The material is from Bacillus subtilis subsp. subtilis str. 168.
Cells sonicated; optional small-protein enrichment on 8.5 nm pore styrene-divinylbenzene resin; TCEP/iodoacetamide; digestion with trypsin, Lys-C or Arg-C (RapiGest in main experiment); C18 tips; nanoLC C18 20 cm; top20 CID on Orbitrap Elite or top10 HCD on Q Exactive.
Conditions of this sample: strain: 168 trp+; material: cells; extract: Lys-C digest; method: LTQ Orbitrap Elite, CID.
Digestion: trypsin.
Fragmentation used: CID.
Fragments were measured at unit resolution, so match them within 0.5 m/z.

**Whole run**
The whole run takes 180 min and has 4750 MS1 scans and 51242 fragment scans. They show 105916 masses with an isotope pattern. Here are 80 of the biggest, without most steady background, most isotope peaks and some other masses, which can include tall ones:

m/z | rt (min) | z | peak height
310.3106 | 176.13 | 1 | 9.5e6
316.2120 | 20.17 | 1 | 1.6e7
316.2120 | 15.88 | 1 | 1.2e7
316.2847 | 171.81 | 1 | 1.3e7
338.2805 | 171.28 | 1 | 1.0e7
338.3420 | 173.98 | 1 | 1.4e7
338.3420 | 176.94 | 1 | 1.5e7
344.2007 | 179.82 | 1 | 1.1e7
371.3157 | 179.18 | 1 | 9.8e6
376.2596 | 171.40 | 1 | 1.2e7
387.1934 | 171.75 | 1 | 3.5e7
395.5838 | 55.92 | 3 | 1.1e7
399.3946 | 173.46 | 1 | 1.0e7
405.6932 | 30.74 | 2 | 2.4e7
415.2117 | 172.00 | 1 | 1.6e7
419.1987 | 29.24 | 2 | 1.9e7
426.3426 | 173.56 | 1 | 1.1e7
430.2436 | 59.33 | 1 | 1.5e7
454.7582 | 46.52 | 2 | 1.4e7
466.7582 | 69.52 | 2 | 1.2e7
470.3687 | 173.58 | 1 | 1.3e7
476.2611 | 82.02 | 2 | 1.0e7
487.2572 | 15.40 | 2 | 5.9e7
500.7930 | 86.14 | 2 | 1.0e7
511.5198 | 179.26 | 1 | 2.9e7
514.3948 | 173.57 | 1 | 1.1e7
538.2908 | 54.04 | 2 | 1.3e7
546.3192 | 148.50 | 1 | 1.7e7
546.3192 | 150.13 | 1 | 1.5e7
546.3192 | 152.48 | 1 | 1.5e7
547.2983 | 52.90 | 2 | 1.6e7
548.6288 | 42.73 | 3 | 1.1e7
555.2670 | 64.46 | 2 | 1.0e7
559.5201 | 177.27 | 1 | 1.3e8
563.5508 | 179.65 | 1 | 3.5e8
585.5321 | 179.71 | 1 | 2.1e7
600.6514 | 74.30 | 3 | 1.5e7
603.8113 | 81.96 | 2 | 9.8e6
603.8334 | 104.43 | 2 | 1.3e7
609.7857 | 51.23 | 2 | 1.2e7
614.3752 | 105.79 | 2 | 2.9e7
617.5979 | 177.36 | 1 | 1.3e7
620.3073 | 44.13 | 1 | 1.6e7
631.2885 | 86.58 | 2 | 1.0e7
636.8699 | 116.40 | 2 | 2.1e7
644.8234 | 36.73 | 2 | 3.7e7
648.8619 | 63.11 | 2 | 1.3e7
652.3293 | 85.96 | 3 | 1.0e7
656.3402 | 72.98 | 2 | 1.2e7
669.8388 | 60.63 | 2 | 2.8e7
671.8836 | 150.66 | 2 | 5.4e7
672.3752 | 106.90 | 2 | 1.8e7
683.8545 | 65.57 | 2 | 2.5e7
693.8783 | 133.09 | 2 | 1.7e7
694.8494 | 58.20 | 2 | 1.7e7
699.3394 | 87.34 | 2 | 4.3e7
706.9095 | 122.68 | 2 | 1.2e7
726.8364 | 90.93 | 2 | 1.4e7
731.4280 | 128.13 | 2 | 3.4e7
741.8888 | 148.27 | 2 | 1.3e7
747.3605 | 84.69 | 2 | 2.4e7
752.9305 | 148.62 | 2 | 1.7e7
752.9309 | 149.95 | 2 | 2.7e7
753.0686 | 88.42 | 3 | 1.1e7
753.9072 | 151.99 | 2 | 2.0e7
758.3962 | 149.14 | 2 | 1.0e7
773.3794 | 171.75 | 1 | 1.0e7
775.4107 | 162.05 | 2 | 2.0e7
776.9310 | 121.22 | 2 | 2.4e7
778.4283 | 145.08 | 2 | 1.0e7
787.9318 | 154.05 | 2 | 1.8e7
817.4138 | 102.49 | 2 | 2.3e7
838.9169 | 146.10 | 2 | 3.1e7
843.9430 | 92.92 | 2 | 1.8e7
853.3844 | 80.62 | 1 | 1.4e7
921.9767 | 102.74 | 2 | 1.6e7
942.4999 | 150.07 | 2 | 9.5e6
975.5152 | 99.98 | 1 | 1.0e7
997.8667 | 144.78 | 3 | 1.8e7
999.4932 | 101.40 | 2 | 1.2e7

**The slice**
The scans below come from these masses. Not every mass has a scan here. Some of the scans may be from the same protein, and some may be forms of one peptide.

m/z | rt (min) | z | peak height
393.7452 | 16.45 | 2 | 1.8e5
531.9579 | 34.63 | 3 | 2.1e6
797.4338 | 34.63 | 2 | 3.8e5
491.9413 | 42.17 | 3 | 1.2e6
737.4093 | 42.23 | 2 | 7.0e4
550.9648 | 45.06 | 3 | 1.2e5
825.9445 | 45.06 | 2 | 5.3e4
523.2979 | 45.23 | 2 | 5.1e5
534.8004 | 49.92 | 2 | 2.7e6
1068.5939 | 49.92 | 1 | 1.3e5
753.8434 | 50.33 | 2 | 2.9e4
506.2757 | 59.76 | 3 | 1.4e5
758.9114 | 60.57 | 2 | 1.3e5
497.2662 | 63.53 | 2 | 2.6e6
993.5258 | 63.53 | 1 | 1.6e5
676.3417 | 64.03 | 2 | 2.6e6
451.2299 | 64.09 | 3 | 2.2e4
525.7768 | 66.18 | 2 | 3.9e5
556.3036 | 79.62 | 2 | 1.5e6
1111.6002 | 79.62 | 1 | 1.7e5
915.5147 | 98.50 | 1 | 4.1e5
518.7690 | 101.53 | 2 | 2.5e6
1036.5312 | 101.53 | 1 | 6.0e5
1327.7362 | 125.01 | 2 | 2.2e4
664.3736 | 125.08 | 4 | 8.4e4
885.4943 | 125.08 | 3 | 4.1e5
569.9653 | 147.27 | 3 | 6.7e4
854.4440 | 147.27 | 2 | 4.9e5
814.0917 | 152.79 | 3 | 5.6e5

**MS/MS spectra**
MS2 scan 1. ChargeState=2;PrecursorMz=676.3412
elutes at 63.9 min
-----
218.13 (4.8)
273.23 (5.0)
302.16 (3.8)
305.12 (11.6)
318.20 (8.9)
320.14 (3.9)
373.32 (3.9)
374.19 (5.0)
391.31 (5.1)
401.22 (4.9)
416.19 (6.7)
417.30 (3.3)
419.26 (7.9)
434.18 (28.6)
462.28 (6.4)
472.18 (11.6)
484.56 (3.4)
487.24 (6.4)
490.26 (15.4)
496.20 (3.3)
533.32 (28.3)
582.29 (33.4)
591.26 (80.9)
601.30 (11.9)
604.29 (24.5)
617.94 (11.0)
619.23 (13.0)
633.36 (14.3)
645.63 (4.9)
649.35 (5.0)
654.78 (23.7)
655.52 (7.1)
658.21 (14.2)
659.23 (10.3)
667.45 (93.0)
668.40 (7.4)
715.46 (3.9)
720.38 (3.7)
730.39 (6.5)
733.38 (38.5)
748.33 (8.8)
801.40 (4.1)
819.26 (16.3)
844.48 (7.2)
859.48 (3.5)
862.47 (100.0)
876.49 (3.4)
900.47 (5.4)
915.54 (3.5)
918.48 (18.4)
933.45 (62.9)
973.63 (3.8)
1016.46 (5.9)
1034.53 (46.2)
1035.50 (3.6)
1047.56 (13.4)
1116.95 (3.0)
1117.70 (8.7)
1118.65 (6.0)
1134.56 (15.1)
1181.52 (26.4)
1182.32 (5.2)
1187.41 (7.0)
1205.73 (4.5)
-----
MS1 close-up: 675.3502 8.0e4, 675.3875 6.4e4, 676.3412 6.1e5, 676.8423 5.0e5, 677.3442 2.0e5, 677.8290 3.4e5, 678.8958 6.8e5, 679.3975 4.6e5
Fragment matches:
ion	m/z
y(2)+	218.13
y(3)+	305.12
y(4)+	434.18
y(5)+	533.32
y(6)+	604.29
y(7)+	733.38
y(8)+	862.47
y(9)+	933.45
y(10)+	1034.53
y(11)+	1181.52
y(11)++	591.26
b(3)+	318.20
b(4)+	419.26
b(5)+	490.26
b(6)+	619.23
b(7)+	748.33
b(8)+	819.26
b(9)+	918.48
b(10)+	1047.56
b(11)+	1134.56
y(4)-H2O+	416.19
y(7)-H2O+	715.46
y(8)-H2O+	844.48
y(9)-H2O+	915.54
y(10)-H2O+	1016.46
y(11)-H2O++	582.29
y(12)-H2O++	617.94
b(4)-H2O+	401.22
b(5)-H2O+	472.18
b(6)-H2O+	601.30
b(7)-H2O+	730.39
b(8)-H2O+	801.40
b(9)-H2O+	900.47
a(4)+	391.31
a(5)+	462.28
a(7)+	720.38
prec-H2O++	667.45
y(10)+ M+1	1035.50
First choice: VAFTAEEAVESAK 0.99

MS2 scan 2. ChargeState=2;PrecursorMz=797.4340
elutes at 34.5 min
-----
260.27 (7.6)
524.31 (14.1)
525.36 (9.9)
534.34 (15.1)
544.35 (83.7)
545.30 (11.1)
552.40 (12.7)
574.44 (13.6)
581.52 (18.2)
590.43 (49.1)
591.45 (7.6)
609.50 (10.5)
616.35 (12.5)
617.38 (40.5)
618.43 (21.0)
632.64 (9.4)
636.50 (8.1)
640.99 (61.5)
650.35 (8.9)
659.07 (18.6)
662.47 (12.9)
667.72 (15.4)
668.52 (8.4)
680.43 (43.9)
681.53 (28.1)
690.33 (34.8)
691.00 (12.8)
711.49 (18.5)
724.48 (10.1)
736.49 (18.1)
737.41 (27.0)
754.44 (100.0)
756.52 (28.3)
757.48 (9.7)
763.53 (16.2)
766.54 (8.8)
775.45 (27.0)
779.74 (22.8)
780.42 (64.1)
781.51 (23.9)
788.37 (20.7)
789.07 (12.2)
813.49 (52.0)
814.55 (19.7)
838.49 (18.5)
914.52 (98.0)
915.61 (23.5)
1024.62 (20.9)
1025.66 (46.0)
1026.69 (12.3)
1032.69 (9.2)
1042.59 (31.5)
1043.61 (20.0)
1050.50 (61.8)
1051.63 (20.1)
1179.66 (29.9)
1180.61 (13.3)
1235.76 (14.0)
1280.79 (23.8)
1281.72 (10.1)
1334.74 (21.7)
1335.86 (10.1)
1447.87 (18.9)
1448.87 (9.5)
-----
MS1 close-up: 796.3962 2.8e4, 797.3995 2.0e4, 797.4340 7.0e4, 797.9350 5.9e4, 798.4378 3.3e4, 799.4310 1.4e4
Fragment matches:
ion	m/z
y(2)+	260.27
y(5)+	544.35
y(7)+	756.52
y(8)+	813.49
y(9)+	914.52
y(10)+	1042.59
y(11)+	1179.66
y(11)++	590.43
y(12)+	1280.79
y(12)++	640.99
y(13)++	690.33
b(5)+	552.40
b(6)+	680.43
b(8)+	838.49
b(10)+	1050.50
b(12)+	1235.76
b(13)+	1334.74
b(14)+	1447.87
b(14)++	724.48
y(10)-H2O+	1024.62
b(5)-H2O+	534.34
b(6)-H2O+	662.47
b(7)-H2O+	763.53
a(5)+	524.31
prec-H2O++	788.37
y(5)+ M+1	545.30
y(7)+ M+1	757.48
y(8)+ M+1	814.55
y(9)+ M+1	915.61
y(10)+ M+1	1043.61
b(10)+ M+1	1051.63
y(11)+ M+1	1180.61
y(12)+ M+1	1281.72
b(13)+ M+1	1335.86
b(14)+ M+1	1448.87
First choice: TLVTHQTGPDGQVIK 0.99

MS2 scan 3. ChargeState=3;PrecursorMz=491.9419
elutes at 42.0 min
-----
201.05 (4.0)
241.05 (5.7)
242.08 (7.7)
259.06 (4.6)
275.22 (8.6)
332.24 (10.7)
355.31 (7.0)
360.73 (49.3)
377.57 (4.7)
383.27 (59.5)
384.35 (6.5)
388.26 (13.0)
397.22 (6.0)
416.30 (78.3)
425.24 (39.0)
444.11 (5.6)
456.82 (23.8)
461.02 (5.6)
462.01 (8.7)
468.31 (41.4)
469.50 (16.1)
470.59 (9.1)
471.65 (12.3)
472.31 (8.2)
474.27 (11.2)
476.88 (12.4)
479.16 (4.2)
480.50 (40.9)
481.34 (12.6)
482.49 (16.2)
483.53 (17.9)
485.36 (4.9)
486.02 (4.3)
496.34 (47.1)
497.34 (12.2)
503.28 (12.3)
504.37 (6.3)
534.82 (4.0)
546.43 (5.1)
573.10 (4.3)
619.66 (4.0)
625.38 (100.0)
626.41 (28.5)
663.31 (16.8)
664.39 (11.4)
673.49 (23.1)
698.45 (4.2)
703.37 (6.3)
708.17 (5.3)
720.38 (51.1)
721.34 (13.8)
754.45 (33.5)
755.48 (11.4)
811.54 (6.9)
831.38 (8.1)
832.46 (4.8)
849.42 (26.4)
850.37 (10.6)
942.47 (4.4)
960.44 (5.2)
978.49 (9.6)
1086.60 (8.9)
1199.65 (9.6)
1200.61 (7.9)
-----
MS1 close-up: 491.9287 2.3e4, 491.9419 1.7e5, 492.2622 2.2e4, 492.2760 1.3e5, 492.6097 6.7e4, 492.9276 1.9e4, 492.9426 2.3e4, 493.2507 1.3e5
Fragment matches:
ion	m/z
y(2)+	275.22
y(3)+	388.26
y(4)+	503.28
y(5)+	663.31
y(5)++	332.24
y(6)+	720.38
y(6)++	360.73
y(7)+	849.42
y(7)++	425.24
y(8)+	978.49
y(9)++	546.43
b(3)+	383.27
b(4)+	496.34
b(5)+	625.38
b(6)+	754.45
b(6)++	377.57
b(7)+	811.54
b(9)+	1086.60
b(10)+	1199.65
y(4)-H2O+	485.36
y(6)-NH3+	703.37
y(7)-H2O+	831.38
y(7)-H2O++	416.30
y(8)-H2O+	960.44
b(7)-H2O++	397.22
b(9)-H2O++	534.82
a(2)+	242.08
a(3)+	355.31
a(4)+	468.31
b(3)+ M+1	384.35
b(4)+ M+1	497.34
b(5)+ M+1	626.41
y(6)+ M+1	721.34
b(6)+ M+1	755.48
y(7)-H2O+ M+1	832.46
y(7)+ M+1	850.37
b(10)+ M+1	1200.61
First choice: RLLIEEGC[Carbamidomethyl]DIKK 0.99

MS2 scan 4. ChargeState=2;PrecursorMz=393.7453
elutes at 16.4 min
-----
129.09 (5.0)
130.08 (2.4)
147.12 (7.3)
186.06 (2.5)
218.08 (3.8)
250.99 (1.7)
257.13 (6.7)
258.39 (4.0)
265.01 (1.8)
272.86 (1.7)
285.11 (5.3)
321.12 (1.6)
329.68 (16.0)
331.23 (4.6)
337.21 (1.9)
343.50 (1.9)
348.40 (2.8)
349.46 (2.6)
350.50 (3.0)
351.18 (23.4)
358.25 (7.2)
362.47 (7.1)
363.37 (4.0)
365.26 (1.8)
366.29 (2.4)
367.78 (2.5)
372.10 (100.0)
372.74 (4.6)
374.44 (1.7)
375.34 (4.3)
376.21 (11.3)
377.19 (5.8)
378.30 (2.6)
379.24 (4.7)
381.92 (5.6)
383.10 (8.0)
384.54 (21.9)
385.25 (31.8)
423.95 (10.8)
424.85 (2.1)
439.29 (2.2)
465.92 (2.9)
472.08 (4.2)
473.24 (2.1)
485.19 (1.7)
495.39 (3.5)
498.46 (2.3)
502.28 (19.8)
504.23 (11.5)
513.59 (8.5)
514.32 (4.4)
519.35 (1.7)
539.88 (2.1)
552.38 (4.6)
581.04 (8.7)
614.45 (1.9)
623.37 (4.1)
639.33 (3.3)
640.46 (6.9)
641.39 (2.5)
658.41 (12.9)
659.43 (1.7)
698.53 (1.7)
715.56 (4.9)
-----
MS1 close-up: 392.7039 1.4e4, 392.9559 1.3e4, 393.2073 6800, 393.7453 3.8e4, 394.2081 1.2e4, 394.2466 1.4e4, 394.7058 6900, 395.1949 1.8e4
Fragment matches:
ion	m/z
y(1)+	147.12
y(2)+	218.08
y(3)+	331.23
y(4)+	502.28
y(6)+	658.41
y(6)++	329.68
y(7)+	715.56
b(3)+	186.06
b(4)+	285.11
b(5)-NH3+	439.29
b(6)-NH3+	552.38
b(7)-NH3+	623.37
prec-H2O++	384.54
y(6)+ M+1	659.43
First choice: AGGVK[Carbamyl]IAK 0.90

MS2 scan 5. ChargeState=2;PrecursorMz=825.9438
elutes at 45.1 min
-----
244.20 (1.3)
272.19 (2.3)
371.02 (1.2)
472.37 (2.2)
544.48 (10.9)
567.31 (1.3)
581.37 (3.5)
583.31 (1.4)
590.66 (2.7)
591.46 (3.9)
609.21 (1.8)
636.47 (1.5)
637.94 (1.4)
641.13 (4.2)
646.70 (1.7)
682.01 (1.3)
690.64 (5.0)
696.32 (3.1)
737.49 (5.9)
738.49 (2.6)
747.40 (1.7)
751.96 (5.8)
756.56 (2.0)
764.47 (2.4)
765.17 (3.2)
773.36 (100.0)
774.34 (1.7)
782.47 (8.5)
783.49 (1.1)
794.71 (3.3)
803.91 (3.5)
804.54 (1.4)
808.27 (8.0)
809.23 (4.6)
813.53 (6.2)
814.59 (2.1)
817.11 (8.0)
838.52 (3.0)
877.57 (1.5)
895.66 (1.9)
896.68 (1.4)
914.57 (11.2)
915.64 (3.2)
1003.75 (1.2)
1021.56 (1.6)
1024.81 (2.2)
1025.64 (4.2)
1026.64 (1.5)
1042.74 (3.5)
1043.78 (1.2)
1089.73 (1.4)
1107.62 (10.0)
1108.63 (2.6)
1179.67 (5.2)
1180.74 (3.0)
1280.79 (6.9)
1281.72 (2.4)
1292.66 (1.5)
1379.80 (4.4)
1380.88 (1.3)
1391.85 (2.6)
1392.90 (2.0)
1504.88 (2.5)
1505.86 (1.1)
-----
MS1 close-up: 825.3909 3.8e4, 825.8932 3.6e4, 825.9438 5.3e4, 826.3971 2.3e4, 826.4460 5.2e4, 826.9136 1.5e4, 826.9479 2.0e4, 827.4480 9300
Compared with scan 2, this peptide measures about 57.02 Da heavier. Shared peaks include scan 2's y(5)+, y(8)+, y(9)+, y(10)+, y(11)+, y(12)+, y(12)++ and y(13)++. Moved by the same mass: scan 2's b(6)+ to 737.49, b(10)+ to 1107.62, b(12)+ to 1292.66, b(13)+ to 1391.85, b(14)+ to 1504.88.
Fragment matches:
ion	m/z
y(5)+	544.48
y(8)+	813.53
y(9)+	914.57
y(10)+	1042.74
y(11)+	1179.67
y(12)+	1280.79
y(12)++	641.13
y(13)+	1379.80
y(13)++	690.64
b(2)+	272.19
b(4)+	472.37
b(6)+	737.49
b(7)+	838.52
b(10)+	1107.62
b(12)+	1292.66
b(13)+	1391.85
b(14)+	1504.88
y(10)-NH3+	1025.64
b(5)-H2O+	591.46
b(8)-H2O+	877.57
a(2)+	244.20
prec-H2O++	817.11
y(8)+ M+1	814.59
y(9)+ M+1	915.64
y(10)-NH3+ M+1	1026.64
y(10)+ M+1	1043.78
b(10)+ M+1	1108.63
y(11)+ M+1	1180.74
y(12)+ M+1	1281.72
y(13)+ M+1	1380.88
b(13)+ M+1	1392.90
b(14)+ M+1	1505.86
First choice: [Carbamidomethyl]-TLVTHQTGPDGQVIK 0.85 or something else 0.15

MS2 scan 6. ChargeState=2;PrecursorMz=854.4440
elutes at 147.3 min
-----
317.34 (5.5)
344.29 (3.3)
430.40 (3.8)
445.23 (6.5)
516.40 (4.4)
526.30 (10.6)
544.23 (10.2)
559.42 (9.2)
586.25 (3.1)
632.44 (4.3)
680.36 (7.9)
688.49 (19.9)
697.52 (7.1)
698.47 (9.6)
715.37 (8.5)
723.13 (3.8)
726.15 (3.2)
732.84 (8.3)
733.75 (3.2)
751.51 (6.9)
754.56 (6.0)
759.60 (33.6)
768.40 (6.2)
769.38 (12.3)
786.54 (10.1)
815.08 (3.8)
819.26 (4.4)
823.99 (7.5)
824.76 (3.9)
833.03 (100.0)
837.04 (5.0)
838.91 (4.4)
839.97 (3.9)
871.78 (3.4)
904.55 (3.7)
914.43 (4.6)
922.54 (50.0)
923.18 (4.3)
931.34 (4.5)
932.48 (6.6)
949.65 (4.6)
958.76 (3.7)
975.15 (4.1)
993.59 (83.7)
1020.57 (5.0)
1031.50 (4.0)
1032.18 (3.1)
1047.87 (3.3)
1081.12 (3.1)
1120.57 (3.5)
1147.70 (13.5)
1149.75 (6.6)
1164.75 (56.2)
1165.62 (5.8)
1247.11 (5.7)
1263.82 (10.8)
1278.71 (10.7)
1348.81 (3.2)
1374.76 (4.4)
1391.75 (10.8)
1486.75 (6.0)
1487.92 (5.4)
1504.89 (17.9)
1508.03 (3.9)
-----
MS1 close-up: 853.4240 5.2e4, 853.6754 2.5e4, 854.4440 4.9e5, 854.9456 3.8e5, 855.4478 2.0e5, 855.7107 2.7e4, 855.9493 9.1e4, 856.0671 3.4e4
Fragment matches:
ion	m/z
y(3)+	317.34
y(4)+	430.40
y(5)+	559.42
y(6)+	688.49
y(7)+	759.60
y(8)+	922.54
y(9)+	993.59
y(10)+	1164.75
y(11)+	1263.82
y(11)++	632.44
y(13)++	754.56
b(4)+	445.23
b(5)+	544.23
b(6)+	715.37
b(7)+	786.54
b(8)+	949.65
b(9)+	1020.57
b(10)+	1149.75
b(11)+	1278.71
b(12)+	1391.75
b(13)+	1504.89
y(8)-H2O+	904.55
y(10)-NH3+	1147.70
b(5)-H2O+	526.30
b(6)-H2O+	697.52
b(6)-NH3+	698.47
b(7)-H2O+	768.40
b(7)-NH3+	769.38
b(8)-NH3+	932.48
b(13)-H2O+	1486.75
a(5)+	516.40
y(10)+ M+1	1165.62
First choice: SLDEVK[Carbamyl]AYAEELLGK 0.90

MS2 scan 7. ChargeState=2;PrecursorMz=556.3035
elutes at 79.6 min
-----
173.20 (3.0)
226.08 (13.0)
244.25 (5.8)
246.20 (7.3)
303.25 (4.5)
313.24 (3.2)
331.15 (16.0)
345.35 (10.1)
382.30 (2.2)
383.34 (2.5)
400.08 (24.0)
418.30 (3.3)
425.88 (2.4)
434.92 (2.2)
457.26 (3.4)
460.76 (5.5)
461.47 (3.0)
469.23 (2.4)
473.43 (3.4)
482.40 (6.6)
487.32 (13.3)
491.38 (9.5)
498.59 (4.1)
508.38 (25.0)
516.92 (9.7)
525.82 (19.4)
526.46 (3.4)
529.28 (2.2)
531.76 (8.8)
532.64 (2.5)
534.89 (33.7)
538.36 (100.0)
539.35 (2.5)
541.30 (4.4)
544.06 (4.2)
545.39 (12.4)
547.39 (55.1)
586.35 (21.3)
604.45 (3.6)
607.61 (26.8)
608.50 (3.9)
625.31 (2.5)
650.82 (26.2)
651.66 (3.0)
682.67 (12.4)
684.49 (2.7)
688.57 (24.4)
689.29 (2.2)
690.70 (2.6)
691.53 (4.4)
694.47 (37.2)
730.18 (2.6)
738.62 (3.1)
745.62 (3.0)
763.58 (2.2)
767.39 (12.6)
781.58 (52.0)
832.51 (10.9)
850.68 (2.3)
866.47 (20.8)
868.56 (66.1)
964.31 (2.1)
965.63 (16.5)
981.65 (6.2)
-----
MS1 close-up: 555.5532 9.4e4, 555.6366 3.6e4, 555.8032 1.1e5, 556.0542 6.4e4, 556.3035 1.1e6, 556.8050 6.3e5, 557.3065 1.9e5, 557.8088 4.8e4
Fragment matches:
ion	m/z
y(2)+	246.20
y(3)+	345.35
y(4)+	508.38
y(5)+	607.61
y(6)+	694.47
y(7)+	781.58
y(8)+	868.56
y(8)++	434.92
y(9)+	981.65
b(2)+	244.25
b(3)+	331.15
b(4)+	418.30
b(6)+	604.45
b(7)+	767.39
b(8)+	866.47
b(9)+	965.63
y(7)-H2O+	763.58
b(2)-H2O+	226.08
b(3)-H2O+	313.24
b(5)-H2O+	487.32
b(6)-H2O+	586.35
a(3)+	303.25
y(4)-NH3+ or y(9)++	491.38
prec-H2O++	547.39
y(5)+ M+1	608.50
First choice: [Carbamyl]-SLSSSVYVVK 0.90

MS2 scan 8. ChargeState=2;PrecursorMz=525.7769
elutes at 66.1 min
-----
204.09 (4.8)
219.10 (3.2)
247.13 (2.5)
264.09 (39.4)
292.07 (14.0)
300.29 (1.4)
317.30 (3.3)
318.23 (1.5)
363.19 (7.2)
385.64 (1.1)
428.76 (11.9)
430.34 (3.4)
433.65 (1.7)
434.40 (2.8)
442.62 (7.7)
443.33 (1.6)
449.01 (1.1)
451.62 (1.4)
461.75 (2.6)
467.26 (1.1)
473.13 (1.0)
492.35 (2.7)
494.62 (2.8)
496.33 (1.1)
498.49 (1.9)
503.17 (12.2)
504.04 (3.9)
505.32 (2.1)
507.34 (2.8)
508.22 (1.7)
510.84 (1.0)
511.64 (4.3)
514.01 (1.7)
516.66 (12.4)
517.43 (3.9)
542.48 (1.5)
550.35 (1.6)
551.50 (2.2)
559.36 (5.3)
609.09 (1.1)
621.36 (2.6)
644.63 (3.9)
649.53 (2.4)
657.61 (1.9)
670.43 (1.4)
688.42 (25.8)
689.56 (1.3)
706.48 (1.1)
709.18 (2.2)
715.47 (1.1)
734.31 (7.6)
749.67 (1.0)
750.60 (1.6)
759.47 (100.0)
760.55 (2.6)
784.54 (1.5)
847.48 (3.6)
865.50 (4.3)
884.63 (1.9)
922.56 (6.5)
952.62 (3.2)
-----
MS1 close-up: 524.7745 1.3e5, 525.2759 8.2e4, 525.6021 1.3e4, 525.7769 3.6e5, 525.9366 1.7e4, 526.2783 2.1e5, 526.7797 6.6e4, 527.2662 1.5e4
Compared with scan 6, this peptide measures about 657.33 Da lighter. Shared peaks include that scan's y(3)+, y(4)+, y(5)+, y(6)+, y(7)+ and y(8)+. Moved by the same mass: scan 6's b(8)+ to 292.07 (b(2)+ here), b(9)+ to 363.19 (b(3)+ here), b(10)+ to 492.35 (b(4)+ here), b(11)+ to 621.36 (b(5)+ here), b(12)+ to 734.31 (b(6)+ here).
Fragment matches:
ion	m/z
y(2)+	204.09
y(3)+	317.30
y(4)+	430.34
y(5)+	559.36
y(6)+	688.42
y(7)+	759.47
y(8)+	922.56
y(8)++	461.75
b(2)+	292.07
b(3)+	363.19
b(4)+	492.35
b(5)+	621.36
b(6)+	734.31
b(7)+	847.48
a(2)+	264.09
prec-H2O++	516.66
y(6)+ M+1	689.56
y(7)+ M+1	760.55
First choice: [Carbamidomethyl]-AYAEELLGK 0.85 or something else 0.15

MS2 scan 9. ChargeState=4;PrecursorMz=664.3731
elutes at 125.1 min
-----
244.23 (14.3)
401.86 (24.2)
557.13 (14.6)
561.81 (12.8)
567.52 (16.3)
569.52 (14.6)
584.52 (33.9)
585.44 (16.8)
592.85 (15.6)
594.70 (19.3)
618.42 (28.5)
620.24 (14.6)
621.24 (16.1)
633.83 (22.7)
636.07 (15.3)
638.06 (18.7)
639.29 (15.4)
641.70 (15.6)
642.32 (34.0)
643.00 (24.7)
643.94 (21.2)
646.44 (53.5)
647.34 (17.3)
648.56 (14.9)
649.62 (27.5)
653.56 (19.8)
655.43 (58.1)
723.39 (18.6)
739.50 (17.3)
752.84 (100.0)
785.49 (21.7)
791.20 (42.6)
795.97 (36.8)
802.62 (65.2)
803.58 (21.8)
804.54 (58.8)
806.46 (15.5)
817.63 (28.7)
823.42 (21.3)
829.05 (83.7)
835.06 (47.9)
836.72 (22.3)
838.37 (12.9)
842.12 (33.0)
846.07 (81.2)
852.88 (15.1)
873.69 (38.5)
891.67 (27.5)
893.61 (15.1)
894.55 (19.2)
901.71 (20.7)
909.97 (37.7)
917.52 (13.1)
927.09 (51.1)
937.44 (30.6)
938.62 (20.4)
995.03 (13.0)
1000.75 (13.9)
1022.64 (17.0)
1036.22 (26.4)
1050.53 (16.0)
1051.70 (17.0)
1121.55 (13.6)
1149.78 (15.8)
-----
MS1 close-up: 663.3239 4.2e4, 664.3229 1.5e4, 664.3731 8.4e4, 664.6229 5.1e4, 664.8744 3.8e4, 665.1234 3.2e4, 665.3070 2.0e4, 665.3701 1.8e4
Fragment matches:
ion	m/z
y(2)+	244.23
y(5)+	584.52
y(6)+	655.43
y(7)+	802.62
y(7)++	401.86
y(8)+	873.69
y(14)++	817.63
y(15)++	846.07
y(16)++	909.97
y(18)++	995.03
y(21)+++	752.84
y(22)+++	791.20
y(23)+++	829.05
b(6)+	567.52
b(8)+	723.39
b(9)+	836.72
b(12)++	592.85
b(16)++	835.06
b(17)++	891.67
b(18)++	927.09
b(19)++	1000.75
b(22)++	1149.78
y(5)+ M+1	585.44
y(7)+ M+1	803.58
First choice: AVIDPAVGLQGYQAREIAFAINIPK 0.99

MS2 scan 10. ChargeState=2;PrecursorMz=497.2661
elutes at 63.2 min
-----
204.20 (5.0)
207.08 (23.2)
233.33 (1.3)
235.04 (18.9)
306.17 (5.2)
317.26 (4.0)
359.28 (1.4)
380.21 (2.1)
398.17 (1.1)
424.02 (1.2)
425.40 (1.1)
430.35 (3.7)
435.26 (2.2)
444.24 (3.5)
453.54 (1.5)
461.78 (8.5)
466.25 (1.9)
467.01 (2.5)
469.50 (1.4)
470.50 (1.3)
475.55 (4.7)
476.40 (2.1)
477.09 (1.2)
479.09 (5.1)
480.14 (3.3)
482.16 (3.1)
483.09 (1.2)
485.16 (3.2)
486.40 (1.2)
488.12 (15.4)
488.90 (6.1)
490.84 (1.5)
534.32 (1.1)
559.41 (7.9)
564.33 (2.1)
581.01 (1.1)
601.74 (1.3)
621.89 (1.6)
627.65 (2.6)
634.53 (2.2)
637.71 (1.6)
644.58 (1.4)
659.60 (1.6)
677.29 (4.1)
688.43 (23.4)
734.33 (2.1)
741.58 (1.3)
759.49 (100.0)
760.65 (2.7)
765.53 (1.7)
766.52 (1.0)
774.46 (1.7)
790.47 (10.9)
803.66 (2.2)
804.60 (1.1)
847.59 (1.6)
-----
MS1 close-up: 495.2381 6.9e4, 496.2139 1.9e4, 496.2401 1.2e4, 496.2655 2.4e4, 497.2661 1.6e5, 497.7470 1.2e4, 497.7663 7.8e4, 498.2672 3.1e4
Compared with scan 8, the neutral mass is about 57.02 Da lighter. Recurring here: scan 8's y(2)+, y(3)+, y(4)+, y(5)+, y(6)+, y(7)+ and y(8)++. Shifted by that mass: that scan's b(2)+ to 235.04, b(3)+ to 306.17, b(4)+ to 435.26, b(5)+ to 564.33, b(6)+ to 677.29.
Fragment matches:
ion	m/z
y(2)+	204.20
y(3)+	317.26
y(4)+	430.35
y(5)+	559.41
y(6)+	688.43
y(7)+	759.49
y(7)++	380.21
y(8)++	461.78
b(2)+	235.04
b(3)+	306.17
b(4)+	435.26
b(5)+	564.33
b(6)+	677.29
b(7)+	790.47
a(2)+	207.08
prec-H2O++	488.12
y(7)+ M+1	760.65
First choice: AYAEELLGK 0.99

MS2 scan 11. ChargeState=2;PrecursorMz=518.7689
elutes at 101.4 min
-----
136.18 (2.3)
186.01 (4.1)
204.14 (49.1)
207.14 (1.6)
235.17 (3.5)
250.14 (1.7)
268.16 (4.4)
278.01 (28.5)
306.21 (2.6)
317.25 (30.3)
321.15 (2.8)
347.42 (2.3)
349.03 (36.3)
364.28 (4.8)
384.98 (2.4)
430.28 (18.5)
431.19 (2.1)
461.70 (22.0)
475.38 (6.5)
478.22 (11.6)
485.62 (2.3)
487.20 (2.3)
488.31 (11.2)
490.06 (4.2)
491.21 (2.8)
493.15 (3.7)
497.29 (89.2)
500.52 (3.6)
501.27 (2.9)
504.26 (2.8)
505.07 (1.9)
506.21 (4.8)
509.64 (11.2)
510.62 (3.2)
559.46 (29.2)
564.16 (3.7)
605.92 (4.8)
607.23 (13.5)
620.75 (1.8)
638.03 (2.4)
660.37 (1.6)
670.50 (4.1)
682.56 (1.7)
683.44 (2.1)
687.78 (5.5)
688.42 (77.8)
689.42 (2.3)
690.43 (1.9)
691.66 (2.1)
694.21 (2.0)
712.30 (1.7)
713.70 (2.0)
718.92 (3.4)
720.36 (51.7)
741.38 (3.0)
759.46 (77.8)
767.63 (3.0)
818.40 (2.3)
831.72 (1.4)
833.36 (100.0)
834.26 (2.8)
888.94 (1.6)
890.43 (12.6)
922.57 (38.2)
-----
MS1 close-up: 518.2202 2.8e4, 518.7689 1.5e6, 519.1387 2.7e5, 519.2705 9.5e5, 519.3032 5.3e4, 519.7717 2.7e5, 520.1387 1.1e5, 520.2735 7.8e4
Relative to scan 8, this peptide measures about 14.02 Da lighter. Recurring here: scan 8's y(2)+, y(3)+, y(4)+, y(5)+, y(6)+, y(7)+, y(8)+ and y(8)++. Shifted by that mass: scan 8's b(2)+ to 278.01, b(3)+ to 349.03, b(4)+ to 478.22, b(5)+ to 607.23, b(6)+ to 720.36.
Fragment matches:
ion	m/z
y(2)+	204.14
y(3)+	317.25
y(4)+	430.28
y(5)+	559.46
y(6)+	688.42
y(7)+	759.46
y(8)+	922.57
y(8)++	461.70
b(2)+	278.01
b(3)+	349.03
b(4)+	478.22
b(5)+	607.23
b(6)+	720.36
b(7)+	833.36
b(8)+	890.43
y(7)-H2O+	741.38
a(2)+	250.14
a(3)+	321.15
prec-H2O++	509.64
immonium Y	136.18
y(4)+ M+1	431.19
y(6)+ M+1	689.42
b(7)+ M+1	834.26
First choice: [Carbamyl]-AYAEELLGK 0.90

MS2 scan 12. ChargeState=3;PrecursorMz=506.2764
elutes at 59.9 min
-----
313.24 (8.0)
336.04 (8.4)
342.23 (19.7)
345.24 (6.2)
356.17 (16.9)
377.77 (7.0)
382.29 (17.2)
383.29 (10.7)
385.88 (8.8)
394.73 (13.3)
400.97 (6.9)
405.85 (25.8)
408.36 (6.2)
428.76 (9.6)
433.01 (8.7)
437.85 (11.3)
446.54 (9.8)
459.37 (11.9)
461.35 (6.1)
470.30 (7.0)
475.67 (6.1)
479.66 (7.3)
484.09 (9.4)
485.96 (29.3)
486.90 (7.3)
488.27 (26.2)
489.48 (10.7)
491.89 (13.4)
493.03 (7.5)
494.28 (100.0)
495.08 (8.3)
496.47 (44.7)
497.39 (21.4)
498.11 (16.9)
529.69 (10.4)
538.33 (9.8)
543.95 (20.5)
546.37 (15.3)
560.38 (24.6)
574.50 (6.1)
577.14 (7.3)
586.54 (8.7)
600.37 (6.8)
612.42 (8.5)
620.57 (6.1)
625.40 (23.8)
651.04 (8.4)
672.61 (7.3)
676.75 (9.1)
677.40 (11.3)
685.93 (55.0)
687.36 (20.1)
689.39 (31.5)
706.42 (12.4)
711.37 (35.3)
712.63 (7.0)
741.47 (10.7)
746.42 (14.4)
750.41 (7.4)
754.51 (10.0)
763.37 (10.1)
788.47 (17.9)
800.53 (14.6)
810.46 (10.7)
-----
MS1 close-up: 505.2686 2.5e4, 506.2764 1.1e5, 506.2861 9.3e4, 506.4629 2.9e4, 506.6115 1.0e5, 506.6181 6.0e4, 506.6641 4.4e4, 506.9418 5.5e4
Against scan 3, the neutral mass is about 43.00 Da heavier. Shared peaks include that scan's b(4)+, b(5)+, b(6)+ and b(6)++. Shifted by that mass, divided by the ion's charge: that scan's y(4)+ to 546.37, y(5)+ to 706.42, y(6)+ to 763.37, y(6)++ to 382.29.
Fragment matches:
ion	m/z
y(4)+	546.37
y(5)+	706.42
y(6)+	763.37
y(6)++	382.29
b(4)+	496.47
b(5)+	625.40
b(6)+	754.51
b(6)++	377.77
b(9)++	543.95
b(10)++	600.37
b(11)++	685.93
y(5)-NH3+	689.39
First choice: RLLIEEGC[Carbamidomethyl]DIK[Carbamyl]K 0.90

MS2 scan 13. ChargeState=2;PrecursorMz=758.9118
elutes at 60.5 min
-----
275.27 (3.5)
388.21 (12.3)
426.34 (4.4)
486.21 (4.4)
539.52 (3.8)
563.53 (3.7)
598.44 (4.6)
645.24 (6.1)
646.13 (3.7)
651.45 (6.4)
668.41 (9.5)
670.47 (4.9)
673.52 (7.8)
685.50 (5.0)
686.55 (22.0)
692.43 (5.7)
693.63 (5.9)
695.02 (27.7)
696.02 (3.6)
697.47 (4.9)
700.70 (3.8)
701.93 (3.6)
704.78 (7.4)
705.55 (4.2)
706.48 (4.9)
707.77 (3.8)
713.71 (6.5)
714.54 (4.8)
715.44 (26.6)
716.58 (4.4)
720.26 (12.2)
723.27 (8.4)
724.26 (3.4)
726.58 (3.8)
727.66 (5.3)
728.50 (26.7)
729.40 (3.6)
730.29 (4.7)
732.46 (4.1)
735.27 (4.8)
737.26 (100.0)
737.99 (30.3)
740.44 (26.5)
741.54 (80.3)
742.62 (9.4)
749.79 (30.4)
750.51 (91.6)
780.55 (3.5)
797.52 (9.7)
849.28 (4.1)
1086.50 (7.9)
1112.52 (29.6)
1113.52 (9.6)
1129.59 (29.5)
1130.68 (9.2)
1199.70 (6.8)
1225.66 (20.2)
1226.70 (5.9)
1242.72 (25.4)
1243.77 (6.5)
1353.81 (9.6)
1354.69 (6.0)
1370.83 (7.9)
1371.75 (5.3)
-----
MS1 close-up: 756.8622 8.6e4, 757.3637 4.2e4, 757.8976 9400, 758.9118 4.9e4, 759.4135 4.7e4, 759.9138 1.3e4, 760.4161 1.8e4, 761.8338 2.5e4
Against scan 3, the neutral mass is about 43.01 Da heavier. Recurring here: that scan's y(2)+, y(3)+ and y(6)+. Shifted by that mass: scan 3's b(3)+ to 426.34, b(4)+ to 539.52, b(5)+ to 668.41, b(6)+ to 797.52, b(9)+ to 1129.59.
Fragment matches:
ion	m/z
y(2)+	275.27
y(3)+	388.21
y(6)+	720.26
b(3)+	426.34
b(4)+	539.52
b(5)+	668.41
b(6)+	797.52
b(9)+	1129.59
b(10)+	1242.72
b(11)+	1370.83
b(5)-NH3+	651.45
b(6)-NH3+	780.55
b(9)-NH3+	1112.52
b(10)-NH3+	1225.66
b(11)-NH3+	1353.81
prec-H2O++	749.79
b(9)-NH3+ M+1	1113.52
b(9)+ M+1	1130.68
b(10)-NH3+ M+1	1226.70
b(10)+ M+1	1243.77
b(11)-NH3+ M+1	1354.69
b(11)+ M+1	1371.75
First choice: [Carbamyl]-RLLIEEGC[Carbamidomethyl]DIKK 0.75 or something else 0.25

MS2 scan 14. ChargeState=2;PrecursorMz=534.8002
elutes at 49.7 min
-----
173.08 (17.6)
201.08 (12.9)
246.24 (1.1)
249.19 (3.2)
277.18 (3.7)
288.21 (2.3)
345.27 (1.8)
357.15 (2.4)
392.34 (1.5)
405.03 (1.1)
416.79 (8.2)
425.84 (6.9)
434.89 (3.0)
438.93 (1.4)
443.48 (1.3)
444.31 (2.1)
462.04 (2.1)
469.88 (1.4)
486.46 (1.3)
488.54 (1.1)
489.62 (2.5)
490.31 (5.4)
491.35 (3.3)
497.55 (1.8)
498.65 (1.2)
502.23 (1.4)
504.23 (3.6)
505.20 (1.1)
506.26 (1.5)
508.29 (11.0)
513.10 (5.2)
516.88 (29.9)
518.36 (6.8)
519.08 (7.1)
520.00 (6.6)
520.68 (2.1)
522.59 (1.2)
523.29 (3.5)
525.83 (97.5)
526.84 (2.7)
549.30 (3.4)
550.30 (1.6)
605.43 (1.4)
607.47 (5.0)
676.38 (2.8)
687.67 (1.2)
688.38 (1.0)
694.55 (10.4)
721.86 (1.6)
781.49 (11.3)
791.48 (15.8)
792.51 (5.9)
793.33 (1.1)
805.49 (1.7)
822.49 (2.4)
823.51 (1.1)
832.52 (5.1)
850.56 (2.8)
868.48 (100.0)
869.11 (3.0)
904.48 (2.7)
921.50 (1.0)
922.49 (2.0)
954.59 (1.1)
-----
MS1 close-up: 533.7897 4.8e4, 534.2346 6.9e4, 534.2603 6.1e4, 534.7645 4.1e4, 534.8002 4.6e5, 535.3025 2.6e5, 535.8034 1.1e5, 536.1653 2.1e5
Relative to scan 7, this peptide measures about 43.01 Da lighter. Recurring here: scan 7's y(4)+, y(5)+, y(6)+, y(7)+, y(8)+ and y(8)++. Shifted by that mass: that scan's b(2)+ to 201.08, b(3)+ to 288.21.
Fragment matches:
ion	m/z
y(4)+	508.29
y(5)+	607.47
y(6)+	694.55
y(7)+	781.49
y(8)+	868.48
y(8)++	434.89
b(2)+	201.08
b(3)+	288.21
y(4)-H2O+	490.31
y(6)-H2O+	676.38
y(8)-H2O+	850.56
b(4)-H2O+	357.15
b(5)-H2O+	444.31
b(9)-H2O+	904.48
a(2)+	173.08
prec-H2O++	525.83
First choice: SLSSSVYVVK 0.99

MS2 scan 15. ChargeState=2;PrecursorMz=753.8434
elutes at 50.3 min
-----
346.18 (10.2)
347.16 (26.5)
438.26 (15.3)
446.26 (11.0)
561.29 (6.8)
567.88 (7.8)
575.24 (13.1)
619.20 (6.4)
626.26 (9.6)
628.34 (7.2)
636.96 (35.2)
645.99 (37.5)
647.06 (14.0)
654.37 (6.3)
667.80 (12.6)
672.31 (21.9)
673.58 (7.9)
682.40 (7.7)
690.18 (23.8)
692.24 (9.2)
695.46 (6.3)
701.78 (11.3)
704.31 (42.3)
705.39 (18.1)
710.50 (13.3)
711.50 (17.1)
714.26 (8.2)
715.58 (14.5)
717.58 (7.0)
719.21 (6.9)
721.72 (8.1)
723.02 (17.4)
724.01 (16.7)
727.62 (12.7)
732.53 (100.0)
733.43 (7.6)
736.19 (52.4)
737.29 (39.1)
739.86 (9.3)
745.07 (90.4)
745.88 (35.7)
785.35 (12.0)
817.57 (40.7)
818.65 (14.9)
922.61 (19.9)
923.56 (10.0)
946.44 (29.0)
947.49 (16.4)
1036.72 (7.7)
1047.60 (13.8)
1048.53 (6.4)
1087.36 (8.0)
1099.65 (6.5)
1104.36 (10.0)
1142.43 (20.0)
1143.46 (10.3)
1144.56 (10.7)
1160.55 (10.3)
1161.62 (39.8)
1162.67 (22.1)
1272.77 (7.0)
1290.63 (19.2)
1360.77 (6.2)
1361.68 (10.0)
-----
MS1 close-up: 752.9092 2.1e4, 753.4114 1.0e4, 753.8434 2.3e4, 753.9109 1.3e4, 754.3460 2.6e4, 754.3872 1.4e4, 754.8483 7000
Fragment matches:
ion	m/z
y(3)+	347.16
y(4)+	446.26
y(5)+	575.24
y(6)+	704.31
y(7)+	817.57
y(8)+	946.44
y(9)+	1047.60
y(10)+	1104.36
y(11)+	1161.62
y(12)+	1290.63
y(12)++	645.99
y(13)++	710.50
b(3)+	346.18
b(6)+	561.29
b(7)+	690.18
b(11)+	1160.55
b(13)+	1360.77
y(11)-NH3+	1144.56
y(12)-H2O++	636.96
b(7)-H2O+	672.31
b(8)-H2O+	785.35
b(11)-H2O+	1142.43
prec-H2O++	745.07
y(6)+ M+1	705.39
y(7)+ M+1	818.65
y(8)+ M+1	947.49
y(9)+ M+1	1048.53
b(11)-H2O+ M+1	1143.46
y(11)+ M+1	1162.67
First choice: SEEGGTEIEEVAEK 0.99

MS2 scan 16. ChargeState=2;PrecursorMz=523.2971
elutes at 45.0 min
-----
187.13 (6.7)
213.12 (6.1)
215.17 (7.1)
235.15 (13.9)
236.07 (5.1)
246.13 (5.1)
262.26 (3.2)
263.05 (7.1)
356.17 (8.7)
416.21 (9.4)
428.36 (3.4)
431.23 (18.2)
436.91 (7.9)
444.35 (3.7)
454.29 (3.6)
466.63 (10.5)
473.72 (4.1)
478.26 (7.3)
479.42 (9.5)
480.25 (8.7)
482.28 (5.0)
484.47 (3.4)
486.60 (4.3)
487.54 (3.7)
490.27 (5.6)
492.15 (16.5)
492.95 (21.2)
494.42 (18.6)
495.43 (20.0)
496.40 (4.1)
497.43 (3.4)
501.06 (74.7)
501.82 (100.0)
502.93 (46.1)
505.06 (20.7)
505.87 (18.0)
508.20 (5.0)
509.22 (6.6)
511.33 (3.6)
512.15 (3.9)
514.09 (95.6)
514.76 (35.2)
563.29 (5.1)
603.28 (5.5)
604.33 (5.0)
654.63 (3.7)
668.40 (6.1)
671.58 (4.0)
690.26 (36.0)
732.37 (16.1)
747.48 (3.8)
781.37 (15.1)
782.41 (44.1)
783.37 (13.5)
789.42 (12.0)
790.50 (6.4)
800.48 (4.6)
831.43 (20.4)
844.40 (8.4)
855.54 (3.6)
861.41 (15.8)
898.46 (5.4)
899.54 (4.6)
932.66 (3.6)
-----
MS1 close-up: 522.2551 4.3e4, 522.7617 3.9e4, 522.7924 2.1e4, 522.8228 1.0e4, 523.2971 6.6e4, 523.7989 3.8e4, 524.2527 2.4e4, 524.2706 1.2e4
Fragment matches:
ion	m/z
y(2)+	246.13
y(4)+	490.27
y(5)+	603.28
y(6)+	690.26
y(7)+	861.41
y(7)++	431.23
y(8)++	466.63
b(3)+	356.17
b(7)+	800.48
y(7)-NH3+	844.40
b(7)-H2O+	782.41
prec-H2O++	514.09
First choice: IAK[Carbamyl]SLDEVK 0.90

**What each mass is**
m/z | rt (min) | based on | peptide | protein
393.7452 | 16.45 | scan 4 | AGGVK[Carbamyl]IAK | sucC
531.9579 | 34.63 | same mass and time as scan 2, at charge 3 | TLVTHQTGPDGQVIK | sucC
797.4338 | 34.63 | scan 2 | TLVTHQTGPDGQVIK | sucC
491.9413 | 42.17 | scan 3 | RLLIEEGC[Carbamidomethyl]DIKK | sucC
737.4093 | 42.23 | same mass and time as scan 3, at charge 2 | RLLIEEGC[Carbamidomethyl]DIKK | sucC
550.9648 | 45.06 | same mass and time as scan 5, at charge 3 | [Carbamidomethyl]-TLVTHQTGPDGQVIK | sucC
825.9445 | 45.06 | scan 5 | [Carbamidomethyl]-TLVTHQTGPDGQVIK | sucC
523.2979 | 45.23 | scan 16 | IAK[Carbamyl]SLDEVK | sucC
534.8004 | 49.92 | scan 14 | SLSSSVYVVK | sucC
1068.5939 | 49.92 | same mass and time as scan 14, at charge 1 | SLSSSVYVVK | sucC
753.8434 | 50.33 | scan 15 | SEEGGTEIEEVAEK | sucC
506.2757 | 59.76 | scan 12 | RLLIEEGC[Carbamidomethyl]DIK[Carbamyl]K | sucC
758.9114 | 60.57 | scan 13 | [Carbamyl]-RLLIEEGC[Carbamidomethyl]DIKK (uncertain) | sucC, if the peptide is right
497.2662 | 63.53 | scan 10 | AYAEELLGK | sucC
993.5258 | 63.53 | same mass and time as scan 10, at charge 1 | AYAEELLGK | sucC
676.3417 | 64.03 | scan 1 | VAFTAEEAVESAK | sucC
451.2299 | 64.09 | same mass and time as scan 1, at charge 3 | VAFTAEEAVESAK | sucC
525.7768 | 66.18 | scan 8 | [Carbamidomethyl]-AYAEELLGK | sucC
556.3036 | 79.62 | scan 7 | [Carbamyl]-SLSSSVYVVK | sucC
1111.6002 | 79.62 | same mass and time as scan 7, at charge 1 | [Carbamyl]-SLSSSVYVVK | sucC
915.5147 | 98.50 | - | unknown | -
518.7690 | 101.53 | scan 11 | [Carbamyl]-AYAEELLGK | sucC
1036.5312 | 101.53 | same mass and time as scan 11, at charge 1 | [Carbamyl]-AYAEELLGK | sucC
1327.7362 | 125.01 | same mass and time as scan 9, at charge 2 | AVIDPAVGLQGYQAREIAFAINIPK | sucC
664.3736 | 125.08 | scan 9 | AVIDPAVGLQGYQAREIAFAINIPK | sucC
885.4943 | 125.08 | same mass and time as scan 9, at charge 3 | AVIDPAVGLQGYQAREIAFAINIPK | sucC
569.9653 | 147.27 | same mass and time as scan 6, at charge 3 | SLDEVK[Carbamyl]AYAEELLGK | sucC
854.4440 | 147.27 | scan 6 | SLDEVK[Carbamyl]AYAEELLGK | sucC
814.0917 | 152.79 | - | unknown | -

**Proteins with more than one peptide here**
- Scans 1, 2, 3, 4, 5, 6, 7, 8, 9, 10, 11, 12, 14, 15 and 16: 10 peptides of Succinate--CoA ligase [ADP-forming] subunit beta (sucC, P80886). These scans cover residues 24-46, 57-106, 126-139 and 147-171 of its 385 residues. Scan 13 may belong here too.